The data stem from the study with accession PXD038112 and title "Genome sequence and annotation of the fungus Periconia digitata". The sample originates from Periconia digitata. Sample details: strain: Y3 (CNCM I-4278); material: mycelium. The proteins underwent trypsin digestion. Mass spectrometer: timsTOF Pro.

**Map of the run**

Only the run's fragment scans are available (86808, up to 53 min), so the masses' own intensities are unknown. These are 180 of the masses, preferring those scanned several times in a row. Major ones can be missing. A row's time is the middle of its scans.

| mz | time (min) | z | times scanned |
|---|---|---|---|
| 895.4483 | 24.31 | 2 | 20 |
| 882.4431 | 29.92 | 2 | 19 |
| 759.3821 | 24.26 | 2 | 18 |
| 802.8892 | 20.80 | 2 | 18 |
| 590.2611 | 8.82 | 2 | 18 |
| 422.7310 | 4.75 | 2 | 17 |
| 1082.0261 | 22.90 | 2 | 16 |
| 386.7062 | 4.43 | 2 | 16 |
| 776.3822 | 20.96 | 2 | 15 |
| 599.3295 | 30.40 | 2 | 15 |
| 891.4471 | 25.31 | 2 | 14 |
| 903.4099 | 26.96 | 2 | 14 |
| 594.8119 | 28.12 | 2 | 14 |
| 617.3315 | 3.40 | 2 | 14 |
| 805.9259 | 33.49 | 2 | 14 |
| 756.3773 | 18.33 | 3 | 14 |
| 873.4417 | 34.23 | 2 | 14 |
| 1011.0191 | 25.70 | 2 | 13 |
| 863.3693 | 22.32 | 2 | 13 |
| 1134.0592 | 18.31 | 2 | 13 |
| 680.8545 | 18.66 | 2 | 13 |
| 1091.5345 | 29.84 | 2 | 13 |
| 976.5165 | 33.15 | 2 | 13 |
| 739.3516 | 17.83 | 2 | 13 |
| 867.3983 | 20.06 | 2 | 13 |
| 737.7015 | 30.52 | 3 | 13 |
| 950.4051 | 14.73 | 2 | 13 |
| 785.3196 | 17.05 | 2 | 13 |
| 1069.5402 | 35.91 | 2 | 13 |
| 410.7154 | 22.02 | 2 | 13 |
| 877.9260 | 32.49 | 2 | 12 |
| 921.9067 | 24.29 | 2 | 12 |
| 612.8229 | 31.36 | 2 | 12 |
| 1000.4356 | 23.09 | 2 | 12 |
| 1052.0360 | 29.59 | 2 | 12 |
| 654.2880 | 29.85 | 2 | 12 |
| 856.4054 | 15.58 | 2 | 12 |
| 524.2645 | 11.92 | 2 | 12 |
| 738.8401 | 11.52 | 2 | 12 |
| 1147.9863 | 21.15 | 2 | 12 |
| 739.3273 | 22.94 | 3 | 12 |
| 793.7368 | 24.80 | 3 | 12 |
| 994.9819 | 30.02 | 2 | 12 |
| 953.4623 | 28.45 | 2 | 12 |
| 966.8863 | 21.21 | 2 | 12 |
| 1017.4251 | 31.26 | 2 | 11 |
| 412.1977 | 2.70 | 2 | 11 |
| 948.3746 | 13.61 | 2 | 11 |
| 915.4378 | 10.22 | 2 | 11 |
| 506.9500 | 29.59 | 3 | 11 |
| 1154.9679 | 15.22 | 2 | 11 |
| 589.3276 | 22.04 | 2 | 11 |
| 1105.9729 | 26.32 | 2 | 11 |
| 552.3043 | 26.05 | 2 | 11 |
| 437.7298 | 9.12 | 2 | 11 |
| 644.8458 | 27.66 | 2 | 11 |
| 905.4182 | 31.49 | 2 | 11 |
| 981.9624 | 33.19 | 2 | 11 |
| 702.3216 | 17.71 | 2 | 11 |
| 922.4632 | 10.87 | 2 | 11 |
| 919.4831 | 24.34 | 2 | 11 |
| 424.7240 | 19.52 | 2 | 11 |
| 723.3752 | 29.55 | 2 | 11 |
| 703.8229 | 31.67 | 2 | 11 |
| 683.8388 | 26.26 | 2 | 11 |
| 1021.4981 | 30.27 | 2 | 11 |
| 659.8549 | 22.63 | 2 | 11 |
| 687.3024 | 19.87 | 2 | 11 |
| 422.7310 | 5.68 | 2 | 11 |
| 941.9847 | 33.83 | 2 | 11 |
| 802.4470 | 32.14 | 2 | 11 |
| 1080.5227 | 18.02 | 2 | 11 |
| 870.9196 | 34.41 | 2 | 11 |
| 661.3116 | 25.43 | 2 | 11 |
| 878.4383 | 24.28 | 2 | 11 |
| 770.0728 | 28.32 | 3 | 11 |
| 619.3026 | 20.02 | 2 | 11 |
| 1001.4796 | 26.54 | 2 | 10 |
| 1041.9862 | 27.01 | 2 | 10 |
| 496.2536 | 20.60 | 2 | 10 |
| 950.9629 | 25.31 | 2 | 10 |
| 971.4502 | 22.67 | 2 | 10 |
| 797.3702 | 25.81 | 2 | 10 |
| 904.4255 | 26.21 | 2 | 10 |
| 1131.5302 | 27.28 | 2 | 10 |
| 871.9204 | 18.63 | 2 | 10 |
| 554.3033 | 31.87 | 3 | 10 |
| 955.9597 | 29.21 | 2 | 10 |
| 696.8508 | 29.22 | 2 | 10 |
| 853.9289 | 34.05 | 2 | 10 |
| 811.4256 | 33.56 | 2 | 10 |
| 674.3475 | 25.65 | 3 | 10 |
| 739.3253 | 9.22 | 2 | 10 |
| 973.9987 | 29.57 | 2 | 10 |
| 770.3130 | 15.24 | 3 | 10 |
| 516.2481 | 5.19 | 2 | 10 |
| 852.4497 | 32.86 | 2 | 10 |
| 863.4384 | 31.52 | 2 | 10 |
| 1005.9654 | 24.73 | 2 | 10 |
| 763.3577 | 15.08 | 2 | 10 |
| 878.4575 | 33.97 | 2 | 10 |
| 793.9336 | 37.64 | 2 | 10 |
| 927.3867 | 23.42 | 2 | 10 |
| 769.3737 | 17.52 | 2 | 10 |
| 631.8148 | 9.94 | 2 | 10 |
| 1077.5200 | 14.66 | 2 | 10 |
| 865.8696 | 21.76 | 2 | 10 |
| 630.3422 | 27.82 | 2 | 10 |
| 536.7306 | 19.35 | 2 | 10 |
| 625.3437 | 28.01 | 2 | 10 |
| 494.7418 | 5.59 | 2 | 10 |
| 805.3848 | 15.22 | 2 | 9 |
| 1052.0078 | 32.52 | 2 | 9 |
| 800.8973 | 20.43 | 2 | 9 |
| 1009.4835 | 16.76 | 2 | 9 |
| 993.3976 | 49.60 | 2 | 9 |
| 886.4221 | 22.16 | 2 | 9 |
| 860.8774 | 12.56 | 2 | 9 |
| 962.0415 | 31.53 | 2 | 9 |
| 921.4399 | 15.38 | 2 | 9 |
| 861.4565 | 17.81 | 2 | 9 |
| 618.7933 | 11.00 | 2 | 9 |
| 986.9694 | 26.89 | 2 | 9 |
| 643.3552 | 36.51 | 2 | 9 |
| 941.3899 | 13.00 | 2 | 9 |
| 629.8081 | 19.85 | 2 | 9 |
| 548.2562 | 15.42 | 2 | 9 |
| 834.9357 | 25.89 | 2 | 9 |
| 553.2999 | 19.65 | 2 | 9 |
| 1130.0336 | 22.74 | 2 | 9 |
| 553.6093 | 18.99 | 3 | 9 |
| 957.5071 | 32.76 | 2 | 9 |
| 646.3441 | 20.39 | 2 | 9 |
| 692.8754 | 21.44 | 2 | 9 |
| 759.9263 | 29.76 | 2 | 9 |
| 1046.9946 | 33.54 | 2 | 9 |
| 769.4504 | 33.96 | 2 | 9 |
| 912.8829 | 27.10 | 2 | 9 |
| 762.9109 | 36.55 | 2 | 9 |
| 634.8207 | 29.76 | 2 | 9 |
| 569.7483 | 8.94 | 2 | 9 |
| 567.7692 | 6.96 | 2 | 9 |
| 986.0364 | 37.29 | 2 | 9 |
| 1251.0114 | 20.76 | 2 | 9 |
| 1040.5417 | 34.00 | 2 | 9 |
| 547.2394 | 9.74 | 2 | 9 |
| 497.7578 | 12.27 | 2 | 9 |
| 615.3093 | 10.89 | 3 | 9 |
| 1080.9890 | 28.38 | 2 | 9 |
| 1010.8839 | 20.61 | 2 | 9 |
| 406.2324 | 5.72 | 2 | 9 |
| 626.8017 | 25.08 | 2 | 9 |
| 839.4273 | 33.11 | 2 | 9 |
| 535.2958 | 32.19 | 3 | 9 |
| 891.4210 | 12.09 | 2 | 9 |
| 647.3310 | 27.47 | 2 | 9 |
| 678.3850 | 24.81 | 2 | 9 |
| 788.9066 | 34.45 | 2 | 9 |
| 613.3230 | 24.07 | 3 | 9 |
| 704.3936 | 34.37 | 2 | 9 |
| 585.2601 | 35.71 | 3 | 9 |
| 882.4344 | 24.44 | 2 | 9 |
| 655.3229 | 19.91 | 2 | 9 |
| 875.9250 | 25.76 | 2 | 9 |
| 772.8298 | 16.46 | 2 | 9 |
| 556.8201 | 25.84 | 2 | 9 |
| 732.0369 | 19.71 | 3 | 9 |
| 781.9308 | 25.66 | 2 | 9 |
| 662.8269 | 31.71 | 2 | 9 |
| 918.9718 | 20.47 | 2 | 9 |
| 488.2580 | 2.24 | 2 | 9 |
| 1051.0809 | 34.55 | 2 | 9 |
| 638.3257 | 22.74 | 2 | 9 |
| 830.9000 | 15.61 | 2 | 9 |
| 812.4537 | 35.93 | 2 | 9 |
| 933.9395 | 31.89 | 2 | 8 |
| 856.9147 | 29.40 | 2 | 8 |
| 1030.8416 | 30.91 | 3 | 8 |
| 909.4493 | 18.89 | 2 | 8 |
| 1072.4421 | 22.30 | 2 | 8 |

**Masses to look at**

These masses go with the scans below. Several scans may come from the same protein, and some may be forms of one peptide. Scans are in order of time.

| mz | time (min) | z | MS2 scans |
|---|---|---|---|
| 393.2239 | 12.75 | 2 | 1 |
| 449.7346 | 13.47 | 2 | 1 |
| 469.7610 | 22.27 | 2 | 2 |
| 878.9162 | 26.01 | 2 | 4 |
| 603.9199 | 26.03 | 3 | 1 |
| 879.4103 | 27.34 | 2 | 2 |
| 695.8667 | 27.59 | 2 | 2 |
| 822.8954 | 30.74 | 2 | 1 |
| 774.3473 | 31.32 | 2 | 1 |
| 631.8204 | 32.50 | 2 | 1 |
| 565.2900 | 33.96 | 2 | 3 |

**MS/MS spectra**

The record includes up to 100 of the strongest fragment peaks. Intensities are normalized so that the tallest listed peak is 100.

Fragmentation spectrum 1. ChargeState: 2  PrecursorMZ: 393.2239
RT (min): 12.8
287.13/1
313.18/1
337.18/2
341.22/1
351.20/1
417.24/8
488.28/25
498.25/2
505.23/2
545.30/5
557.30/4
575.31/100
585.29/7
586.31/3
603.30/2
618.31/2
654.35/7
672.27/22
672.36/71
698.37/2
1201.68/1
Interpreted peaks: y2-NH3 at 287.13, b4-H2O at 351.20, y3 at 417.24, y4 at 488.28, y5-H2O at 557.30, y5 at 575.31, y6-H2O at 654.35, y6 at 672.36
Interpretation: LPSAIER (90%)

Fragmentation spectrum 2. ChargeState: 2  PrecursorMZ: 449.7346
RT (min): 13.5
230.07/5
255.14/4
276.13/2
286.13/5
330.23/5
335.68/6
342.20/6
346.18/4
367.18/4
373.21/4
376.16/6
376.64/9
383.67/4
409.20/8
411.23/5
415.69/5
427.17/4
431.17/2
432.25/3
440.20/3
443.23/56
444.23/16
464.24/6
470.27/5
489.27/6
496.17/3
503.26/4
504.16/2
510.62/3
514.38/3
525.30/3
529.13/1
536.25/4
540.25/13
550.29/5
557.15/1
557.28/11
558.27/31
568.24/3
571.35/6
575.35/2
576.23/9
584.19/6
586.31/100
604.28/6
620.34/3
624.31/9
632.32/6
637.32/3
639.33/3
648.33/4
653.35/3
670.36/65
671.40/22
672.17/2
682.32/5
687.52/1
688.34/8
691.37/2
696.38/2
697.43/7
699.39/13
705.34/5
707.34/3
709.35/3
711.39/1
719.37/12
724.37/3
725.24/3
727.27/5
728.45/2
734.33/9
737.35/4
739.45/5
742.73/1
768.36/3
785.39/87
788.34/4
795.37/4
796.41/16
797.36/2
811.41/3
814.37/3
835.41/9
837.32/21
Interpreted peaks: y6²⁺ at 335.68, b3 at 342.20, y3 at 346.18, y4 at 443.23, y5-NH3 at 540.25, y5 at 557.28, y6 at 670.36, b7-NH3 at 707.34, b7 at 724.37, y7-NH3 at 768.36, y7 at 785.39
Interpretation: IDINPNGR (99%)

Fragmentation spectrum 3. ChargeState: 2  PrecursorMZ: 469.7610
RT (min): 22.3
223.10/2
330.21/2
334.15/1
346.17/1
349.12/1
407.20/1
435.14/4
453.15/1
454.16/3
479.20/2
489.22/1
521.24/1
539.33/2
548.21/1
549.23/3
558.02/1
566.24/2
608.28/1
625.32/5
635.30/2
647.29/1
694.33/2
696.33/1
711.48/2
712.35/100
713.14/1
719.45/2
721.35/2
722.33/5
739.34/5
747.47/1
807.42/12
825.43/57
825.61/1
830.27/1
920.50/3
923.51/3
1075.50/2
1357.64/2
Interpreted peaks: y5-NH3 at 608.28, y5 at 625.32, y6-H2O at 694.33, y6 at 712.35, y7-H2O at 807.42, y7 at 825.43
Interpretation: ILSYDSLK (90%)

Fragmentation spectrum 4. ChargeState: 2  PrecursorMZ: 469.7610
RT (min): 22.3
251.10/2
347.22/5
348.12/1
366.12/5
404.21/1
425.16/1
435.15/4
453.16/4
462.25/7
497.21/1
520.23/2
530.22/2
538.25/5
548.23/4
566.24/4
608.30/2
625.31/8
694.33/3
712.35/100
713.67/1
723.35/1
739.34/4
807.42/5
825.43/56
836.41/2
The same precursor as scan 3 and at about the same time. Shared peaks include scan 3's y5, y6 and y7.
Interpreted peaks: y3 at 347.22, internal-SYD-H2O at 348.12, internal-SYD at 366.12, y7-H2O²⁺ at 404.21, internal-SYDS at 453.16, y4 at 462.25, y5-NH3 at 608.30, y5 at 625.31, y6-H2O at 694.33, y6 at 712.35, y7-H2O at 807.42, y7 at 825.43
Interpretation: ILSYDSLK (99%)

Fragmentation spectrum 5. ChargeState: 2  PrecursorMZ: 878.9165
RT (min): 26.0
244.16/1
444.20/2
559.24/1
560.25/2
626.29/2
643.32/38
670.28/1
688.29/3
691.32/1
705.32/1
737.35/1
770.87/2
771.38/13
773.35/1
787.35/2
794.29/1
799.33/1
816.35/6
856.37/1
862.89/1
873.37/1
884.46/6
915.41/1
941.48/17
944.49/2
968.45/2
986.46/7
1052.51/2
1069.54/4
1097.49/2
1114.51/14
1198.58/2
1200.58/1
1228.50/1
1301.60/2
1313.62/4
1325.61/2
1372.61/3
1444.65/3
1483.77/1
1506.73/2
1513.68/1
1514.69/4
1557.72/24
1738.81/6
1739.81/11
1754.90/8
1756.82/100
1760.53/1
Interpreted peaks: y2 at 244.16, b5 at 559.24, y6-NH3 at 626.29, y6 at 643.32, b6-H2O at 670.28, b6 at 688.29, y14-NH3²⁺ at 770.87, y7 at 771.38, b7-NH3 at 799.33, b7 at 816.35, b8 at 873.37, y8 at 884.46, y9 at 941.48, b9-H2O at 968.45, b9 at 986.46, y10-NH3 at 1052.51, y10 at 1069.54, b10-NH3 at 1097.49, b10 at 1114.51, y11 at 1198.58, y12 at 1313.62, b12 at 1325.61, y13 at 1444.65, b14 at 1513.68, y14 at 1557.72, prec at 1756.82
Interpretation: AQLMDEQGLQPNGMPK (99%)

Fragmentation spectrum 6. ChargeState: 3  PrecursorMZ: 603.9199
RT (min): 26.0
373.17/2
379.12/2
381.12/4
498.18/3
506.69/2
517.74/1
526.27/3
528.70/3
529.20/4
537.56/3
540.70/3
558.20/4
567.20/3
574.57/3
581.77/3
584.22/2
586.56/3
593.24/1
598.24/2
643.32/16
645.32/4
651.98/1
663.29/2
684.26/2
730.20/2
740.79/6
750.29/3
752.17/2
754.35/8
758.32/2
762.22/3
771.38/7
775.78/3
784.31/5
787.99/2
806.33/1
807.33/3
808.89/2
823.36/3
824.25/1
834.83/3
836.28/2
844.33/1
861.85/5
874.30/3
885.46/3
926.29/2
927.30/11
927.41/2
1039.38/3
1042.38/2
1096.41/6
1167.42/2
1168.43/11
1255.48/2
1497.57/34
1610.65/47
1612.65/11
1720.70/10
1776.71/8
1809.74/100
Interpreted peaks: y14³⁺ at 537.56, prec-NH3³⁺ at 598.24, y6 at 643.32, y13-NH3²⁺ at 740.79, y7-NH3 at 754.35, y7 at 771.38, b8 at 926.29, b9 at 1039.38, b10 at 1167.42, y13 at 1497.57, y14 at 1610.65, y15-H2O at 1720.70, prec at 1809.74
Interpretation: AQLMDEQGLQPNGMPK, carrying an iron(III) ion in place of three protons (+52.911 Da) at an undetermined site (30%)

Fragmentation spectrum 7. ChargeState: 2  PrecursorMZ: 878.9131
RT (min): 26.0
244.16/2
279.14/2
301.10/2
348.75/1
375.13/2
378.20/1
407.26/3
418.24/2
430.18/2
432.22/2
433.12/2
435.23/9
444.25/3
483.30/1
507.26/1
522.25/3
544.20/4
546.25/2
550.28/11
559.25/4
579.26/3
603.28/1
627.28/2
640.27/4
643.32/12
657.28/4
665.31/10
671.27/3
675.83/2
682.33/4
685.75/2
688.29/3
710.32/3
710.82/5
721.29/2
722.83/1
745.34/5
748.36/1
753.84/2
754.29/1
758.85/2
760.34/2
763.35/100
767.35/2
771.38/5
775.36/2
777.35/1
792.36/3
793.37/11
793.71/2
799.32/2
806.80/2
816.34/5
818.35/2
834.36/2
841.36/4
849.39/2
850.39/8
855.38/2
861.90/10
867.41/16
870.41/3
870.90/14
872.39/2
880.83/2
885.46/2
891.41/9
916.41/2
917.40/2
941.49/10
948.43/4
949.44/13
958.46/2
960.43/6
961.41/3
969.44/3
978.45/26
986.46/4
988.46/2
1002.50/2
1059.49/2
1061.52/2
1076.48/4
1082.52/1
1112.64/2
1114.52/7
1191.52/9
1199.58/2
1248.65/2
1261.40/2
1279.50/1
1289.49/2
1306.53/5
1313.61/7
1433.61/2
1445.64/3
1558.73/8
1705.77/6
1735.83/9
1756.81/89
The same precursor as scan 5 and at about the same time. Recurring here: scan 5's b7, b9, b10, y2, y6, y7, y9 and y12.
Interpreted peaks: y2 at 244.16, y4 at 432.22, b5 at 559.25, y6 at 643.32, b6-NH3 at 671.27, b6 at 688.29, y13²⁺ at 722.83, y7 at 771.38, b7-NH3 at 799.32, b7 at 816.34, b8-H2O at 855.38, prec-NH3²⁺ at 870.41, y9 at 941.49, a9 at 958.46, b9-NH3 at 969.44, b9 at 986.46, b10 at 1114.52, y12 at 1313.61
Interpretation: AQLMDEQGLQPNGMPK (90%)

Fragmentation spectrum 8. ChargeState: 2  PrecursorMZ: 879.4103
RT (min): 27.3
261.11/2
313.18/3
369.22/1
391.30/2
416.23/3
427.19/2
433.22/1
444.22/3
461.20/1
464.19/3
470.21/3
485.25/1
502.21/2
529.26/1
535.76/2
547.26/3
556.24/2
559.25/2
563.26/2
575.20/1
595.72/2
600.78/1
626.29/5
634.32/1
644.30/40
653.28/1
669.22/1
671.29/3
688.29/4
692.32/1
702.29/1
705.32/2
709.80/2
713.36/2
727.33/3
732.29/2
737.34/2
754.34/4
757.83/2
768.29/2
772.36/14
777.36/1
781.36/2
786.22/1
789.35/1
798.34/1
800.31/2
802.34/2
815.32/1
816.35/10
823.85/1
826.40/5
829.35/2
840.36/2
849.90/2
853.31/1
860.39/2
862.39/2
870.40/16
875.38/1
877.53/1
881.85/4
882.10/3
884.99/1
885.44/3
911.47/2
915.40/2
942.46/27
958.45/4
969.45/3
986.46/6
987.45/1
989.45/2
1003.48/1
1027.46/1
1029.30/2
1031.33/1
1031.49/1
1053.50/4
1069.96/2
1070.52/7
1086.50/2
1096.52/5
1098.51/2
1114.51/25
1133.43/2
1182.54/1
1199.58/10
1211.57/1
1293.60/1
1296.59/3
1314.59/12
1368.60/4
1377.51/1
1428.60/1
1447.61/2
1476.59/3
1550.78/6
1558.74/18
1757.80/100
Relative to scan 5, this peptide measures about 0.99 Da heavier. Recurring here: scan 5's b5, b6, b7, b9 and b10. Moved by the same mass: scan 5's y6 to 644.30, y7 to 772.36, y8 to 885.44, y9 to 942.46, y10 to 1070.52.
Interpreted peaks: b3 at 313.18, a4 at 416.23, b4-NH3 at 427.19, b4 at 444.22, y10²⁺ at 535.76, y5 at 547.26, b5 at 559.25, y6 at 644.30, b6 at 688.29, y7 at 772.36, b7-H2O at 798.34, b7 at 816.35, prec-H2O²⁺ at 870.40, y8 at 885.44, y9 at 942.46, a9 at 958.45, b9-NH3 at 969.45, b9 at 986.46, y10-NH3 at 1053.50, y10 at 1070.52, b10-H2O at 1096.52, b10 at 1114.51, y11-NH3 at 1182.54, y11 at 1199.58, b11 at 1211.57, y12-H2O at 1296.59, y12 at 1314.59, y13-NH3 at 1428.60, y14 at 1558.74, prec at 1757.80
Interpretation: AQLMDEQGLQPN[+0.9840]GMPK (90%)

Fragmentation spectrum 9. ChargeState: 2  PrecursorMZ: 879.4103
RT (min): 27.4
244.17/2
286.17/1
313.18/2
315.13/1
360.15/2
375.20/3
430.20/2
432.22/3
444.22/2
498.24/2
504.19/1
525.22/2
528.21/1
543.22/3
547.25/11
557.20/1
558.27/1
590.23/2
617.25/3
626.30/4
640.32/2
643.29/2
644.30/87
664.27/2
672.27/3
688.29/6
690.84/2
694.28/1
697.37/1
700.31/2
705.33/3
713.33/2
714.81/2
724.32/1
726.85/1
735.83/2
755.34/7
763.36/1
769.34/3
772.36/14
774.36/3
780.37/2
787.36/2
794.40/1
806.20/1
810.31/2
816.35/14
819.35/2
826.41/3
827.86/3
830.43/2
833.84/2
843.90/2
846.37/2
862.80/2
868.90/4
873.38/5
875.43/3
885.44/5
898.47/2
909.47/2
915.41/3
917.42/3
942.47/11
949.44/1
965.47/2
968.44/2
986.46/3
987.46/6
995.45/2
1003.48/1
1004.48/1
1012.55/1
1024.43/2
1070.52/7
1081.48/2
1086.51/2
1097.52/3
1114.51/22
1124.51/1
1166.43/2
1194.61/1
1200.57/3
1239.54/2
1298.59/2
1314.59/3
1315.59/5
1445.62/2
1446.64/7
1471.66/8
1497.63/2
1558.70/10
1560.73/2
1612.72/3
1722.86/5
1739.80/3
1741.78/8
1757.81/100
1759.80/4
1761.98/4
Same precursor as scan 8 and at about the same time. Shared peaks include scan 8's b10, y5, y6, y7, y8, y9, y10 and y12.
Interpreted peaks: b3 at 313.18, y3 at 375.20, y4 at 432.22, b4 at 444.22, y5 at 547.25, y6 at 644.30, b6 at 688.29, y13-NH3²⁺ at 714.81, y7-NH3 at 755.34, y7 at 772.36, b7 at 816.35, y15²⁺ at 843.90, b8 at 873.38, y8 at 885.44, y9 at 942.47, b9-H2O at 968.44, b9 at 986.46, y10 at 1070.52, a10 at 1086.51, b10 at 1114.51, y12 at 1314.59, y12 M+1 at 1315.59, y13 at 1445.62, b14-NH3 at 1497.63, y14 at 1558.70, prec at 1757.81
Interpretation: AQLMDEQGLQPN[+0.9840]GMPK (98%)

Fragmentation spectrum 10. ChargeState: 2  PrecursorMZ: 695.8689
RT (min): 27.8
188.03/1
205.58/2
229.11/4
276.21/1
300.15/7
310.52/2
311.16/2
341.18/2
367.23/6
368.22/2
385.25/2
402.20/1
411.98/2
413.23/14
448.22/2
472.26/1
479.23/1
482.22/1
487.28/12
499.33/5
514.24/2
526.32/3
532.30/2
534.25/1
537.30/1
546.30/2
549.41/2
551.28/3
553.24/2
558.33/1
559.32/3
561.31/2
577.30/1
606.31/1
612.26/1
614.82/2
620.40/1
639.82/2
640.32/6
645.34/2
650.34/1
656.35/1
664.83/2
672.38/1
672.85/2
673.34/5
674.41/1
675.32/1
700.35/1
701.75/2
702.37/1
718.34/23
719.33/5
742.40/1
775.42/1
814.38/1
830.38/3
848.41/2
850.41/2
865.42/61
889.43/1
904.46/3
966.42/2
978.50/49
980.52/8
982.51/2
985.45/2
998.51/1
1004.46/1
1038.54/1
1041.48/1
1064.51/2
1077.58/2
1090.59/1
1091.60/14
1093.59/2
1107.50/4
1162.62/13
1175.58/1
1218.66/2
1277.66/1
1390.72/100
Interpreted peaks: b2 at 229.11, b3 at 300.15, b4 at 413.23, y4 at 487.28, b5 at 526.32, y9-H2O²⁺ at 537.30, y9²⁺ at 546.30, y5 at 558.33, y6-H2O at 700.35, y6 at 718.34, y7-NH3 at 848.41, y7 at 865.42, b8 at 904.46, y8 at 978.50, y9 at 1091.60, y10 at 1162.62, y11 at 1277.66, prec at 1390.72
Interpretation: IDALIFC[+57.0215]APDKK (99%)

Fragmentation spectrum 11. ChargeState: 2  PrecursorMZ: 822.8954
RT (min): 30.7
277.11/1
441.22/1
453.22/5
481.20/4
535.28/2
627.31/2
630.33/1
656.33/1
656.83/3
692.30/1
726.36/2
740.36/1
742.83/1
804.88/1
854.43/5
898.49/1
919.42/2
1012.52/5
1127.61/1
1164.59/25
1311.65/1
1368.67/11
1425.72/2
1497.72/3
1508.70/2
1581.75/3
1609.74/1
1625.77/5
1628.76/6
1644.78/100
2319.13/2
Interpreted peaks: y3 at 441.22, b4 at 481.20, y10²⁺ at 656.33, b6 at 692.30, y5 at 726.36, y12-H2O²⁺ at 740.36, y6 at 854.43, b8 at 919.42, y9 at 1164.59, y10 at 1311.65, y11 at 1368.67, y12 at 1497.72, prec at 1644.78
Interpretation: FEGFPNVQVWHER (99%)

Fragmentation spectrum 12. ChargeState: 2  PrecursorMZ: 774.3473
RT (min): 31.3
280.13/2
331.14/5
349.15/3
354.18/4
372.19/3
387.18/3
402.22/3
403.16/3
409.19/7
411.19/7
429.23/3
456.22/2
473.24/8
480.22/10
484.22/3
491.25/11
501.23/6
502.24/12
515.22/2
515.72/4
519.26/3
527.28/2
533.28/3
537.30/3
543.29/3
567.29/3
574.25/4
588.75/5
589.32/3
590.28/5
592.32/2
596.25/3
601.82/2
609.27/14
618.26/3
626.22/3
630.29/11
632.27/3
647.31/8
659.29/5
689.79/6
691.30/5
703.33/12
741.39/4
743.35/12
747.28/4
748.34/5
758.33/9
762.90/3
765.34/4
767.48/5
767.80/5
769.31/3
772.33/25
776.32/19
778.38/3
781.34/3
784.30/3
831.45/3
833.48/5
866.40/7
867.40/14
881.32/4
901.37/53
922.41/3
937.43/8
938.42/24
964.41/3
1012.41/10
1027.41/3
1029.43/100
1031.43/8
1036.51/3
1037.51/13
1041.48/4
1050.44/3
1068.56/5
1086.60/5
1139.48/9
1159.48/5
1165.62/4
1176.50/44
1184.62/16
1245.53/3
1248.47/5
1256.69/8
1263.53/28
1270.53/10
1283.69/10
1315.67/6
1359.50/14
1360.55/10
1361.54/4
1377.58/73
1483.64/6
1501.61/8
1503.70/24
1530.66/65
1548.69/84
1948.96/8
Interpreted peaks: internal-NSF at 349.15, b4-H2O at 354.18, b4 at 372.19, y3 at 409.19, y4 at 480.22, y8²⁺ at 515.22, b5 at 519.26, y9²⁺ at 588.75, y5 at 609.27, b6-NH3 at 630.29, y10²⁺ at 632.27, b6 at 647.31, prec-H2O²⁺ at 765.34, y6 at 772.33, y7 at 901.37, y8-NH3 at 1012.41, y8 at 1029.43, b9-H2O at 1050.44, b10 at 1139.48, y9-NH3 at 1159.48, y9 at 1176.50, y10-H2O at 1245.53, y10 at 1263.53, b11 at 1270.53, y11-NH3 at 1360.55, y11 at 1377.58
Interpretation: GINSFQEYEAMMK (99%)

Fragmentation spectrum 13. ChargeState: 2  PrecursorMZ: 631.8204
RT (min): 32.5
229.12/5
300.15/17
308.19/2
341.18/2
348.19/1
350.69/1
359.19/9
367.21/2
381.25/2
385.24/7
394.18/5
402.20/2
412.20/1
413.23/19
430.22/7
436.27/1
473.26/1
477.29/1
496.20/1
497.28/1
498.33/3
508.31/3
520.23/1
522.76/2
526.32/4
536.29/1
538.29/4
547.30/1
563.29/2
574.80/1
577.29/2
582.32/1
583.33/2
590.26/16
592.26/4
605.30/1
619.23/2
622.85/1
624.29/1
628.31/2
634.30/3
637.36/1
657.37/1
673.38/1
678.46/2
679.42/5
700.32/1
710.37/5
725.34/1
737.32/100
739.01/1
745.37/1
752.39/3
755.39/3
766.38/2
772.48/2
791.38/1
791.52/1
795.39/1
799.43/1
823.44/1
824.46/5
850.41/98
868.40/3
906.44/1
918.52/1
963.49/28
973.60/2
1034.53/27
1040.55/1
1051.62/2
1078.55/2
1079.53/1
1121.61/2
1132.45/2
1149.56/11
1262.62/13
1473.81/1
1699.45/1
Against scan 10, this peptide measures about 128.10 Da lighter. The peaks in common include that scan's b2, b3, b4 and b5. Moved by the same mass: scan 10's y4 to 359.19 (y3 here), y5 to 430.22 (y4 here), y6 to 590.26 (y5 here), y7 to 737.32 (y6 here), y8 to 850.41 (y7 here).
Interpreted peaks: b2 at 229.12, b3 at 300.15, y3-H2O at 341.18, y3 at 359.19, a4 at 385.24, b4 at 413.23, y4 at 430.22, b5-H2O at 508.31, b5 at 526.32, y5 at 590.26, b6 at 673.38, y6 at 737.32, y7 at 850.41, y8 at 963.49, y9 at 1034.53, y10 at 1149.56
Interpretation: IDALIFC[+57.0215]APDK (99%)

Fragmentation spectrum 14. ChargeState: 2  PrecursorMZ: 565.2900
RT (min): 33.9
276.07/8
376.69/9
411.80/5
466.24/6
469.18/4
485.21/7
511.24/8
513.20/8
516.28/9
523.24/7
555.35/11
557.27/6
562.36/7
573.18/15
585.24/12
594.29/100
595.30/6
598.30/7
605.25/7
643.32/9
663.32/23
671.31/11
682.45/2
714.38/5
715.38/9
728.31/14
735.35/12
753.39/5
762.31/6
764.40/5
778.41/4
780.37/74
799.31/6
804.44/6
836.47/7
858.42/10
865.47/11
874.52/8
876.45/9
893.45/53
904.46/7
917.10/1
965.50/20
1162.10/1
Interpreted peaks: b4 at 466.24, b5 at 594.29, b6 at 780.37, a7 at 865.47, b7-NH3 at 876.45, b7 at 893.45
Interpretation: HLSQQWLAF (85%)

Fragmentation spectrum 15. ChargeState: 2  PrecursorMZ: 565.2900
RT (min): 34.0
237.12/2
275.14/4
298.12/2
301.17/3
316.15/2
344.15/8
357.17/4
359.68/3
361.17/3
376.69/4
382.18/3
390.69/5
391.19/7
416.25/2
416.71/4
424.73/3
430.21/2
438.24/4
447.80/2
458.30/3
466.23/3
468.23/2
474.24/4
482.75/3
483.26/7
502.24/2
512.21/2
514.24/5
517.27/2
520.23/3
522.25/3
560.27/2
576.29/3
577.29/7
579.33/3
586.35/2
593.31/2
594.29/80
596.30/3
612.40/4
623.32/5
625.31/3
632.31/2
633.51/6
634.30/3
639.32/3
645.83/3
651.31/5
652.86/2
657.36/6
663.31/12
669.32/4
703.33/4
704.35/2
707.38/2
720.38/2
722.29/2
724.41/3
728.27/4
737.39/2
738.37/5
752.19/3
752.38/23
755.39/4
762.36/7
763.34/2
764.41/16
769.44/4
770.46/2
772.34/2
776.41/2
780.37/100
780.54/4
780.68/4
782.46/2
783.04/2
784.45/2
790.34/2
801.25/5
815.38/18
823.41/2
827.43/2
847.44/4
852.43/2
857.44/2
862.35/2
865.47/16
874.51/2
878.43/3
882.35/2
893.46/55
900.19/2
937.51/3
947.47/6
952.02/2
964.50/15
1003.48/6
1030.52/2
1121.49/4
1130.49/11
Same precursor as scan 14 and at about the same time. The peaks in common include that scan's b4, b5, b6 and b7.
Interpreted peaks: y2 at 237.12, internal-SQQ at 344.15, b6-NH3²⁺ at 382.18, b6²⁺ at 390.69, a4 at 438.24, b4 at 466.23, b8-NH3²⁺ at 474.24, b8²⁺ at 482.75, b5-H2O at 576.29, b5 at 594.29, a6 at 752.38, b6-H2O at 762.36, b6-NH3 at 763.34, b6 at 780.37, b7 at 893.46, b8-NH3 at 947.47, b8 at 964.50
Interpretation: HLSQQWLAF (90%)

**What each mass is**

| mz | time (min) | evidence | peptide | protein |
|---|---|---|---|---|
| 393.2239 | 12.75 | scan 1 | LPSAIER | glutathione transferase (A0A9W4UBV0) |
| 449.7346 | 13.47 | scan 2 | IDINPNGR | glutathione transferase (A0A9W4UBV0) |
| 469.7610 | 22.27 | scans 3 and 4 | ILSYDSLK | glutathione transferase (A0A9W4UBV0) |
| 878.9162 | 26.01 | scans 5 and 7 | AQLMDEQGLQPNGMPK | glutathione transferase (A0A9W4UBV0) |
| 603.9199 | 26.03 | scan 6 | AQLMDEQGLQPNGMPK, carrying an iron(III) ion in place of three protons (+52.911 Da) at an undetermined site (only a guess) | glutathione transferase (A0A9W4UBV0), if the peptide is right |
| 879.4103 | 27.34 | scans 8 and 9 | AQLMDEQGLQPN[+0.9840]GMPK | glutathione transferase (A0A9W4UBV0) |
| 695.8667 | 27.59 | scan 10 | IDALIFC[+57.0215]APDKK | glutathione transferase (A0A9W4UBV0) |
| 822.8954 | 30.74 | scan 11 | FEGFPNVQVWHER | glutathione transferase (A0A9W4UBV0) |
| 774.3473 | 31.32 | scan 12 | GINSFQEYEAMMK | glutathione transferase (A0A9W4UBV0) |
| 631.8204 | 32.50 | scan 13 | IDALIFC[+57.0215]APDK | glutathione transferase (A0A9W4UBV0) |
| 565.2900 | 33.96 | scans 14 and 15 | HLSQQWLAF | glutathione transferase (A0A9W4UBV0) |

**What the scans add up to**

- Scans 1, 2, 3, 4, 5, 7, 8, 9, 10, 11, 12, 13, 14 and 15: 9 peptides of glutathione transferase (PDIGIT_LOCUS4452, A0A9W4UBV0). These scans cover residues 45-52, 84-91, 94-102, 125-131, 173-197 and 212-240 of its 247 residues. Scan 6 may belong here too.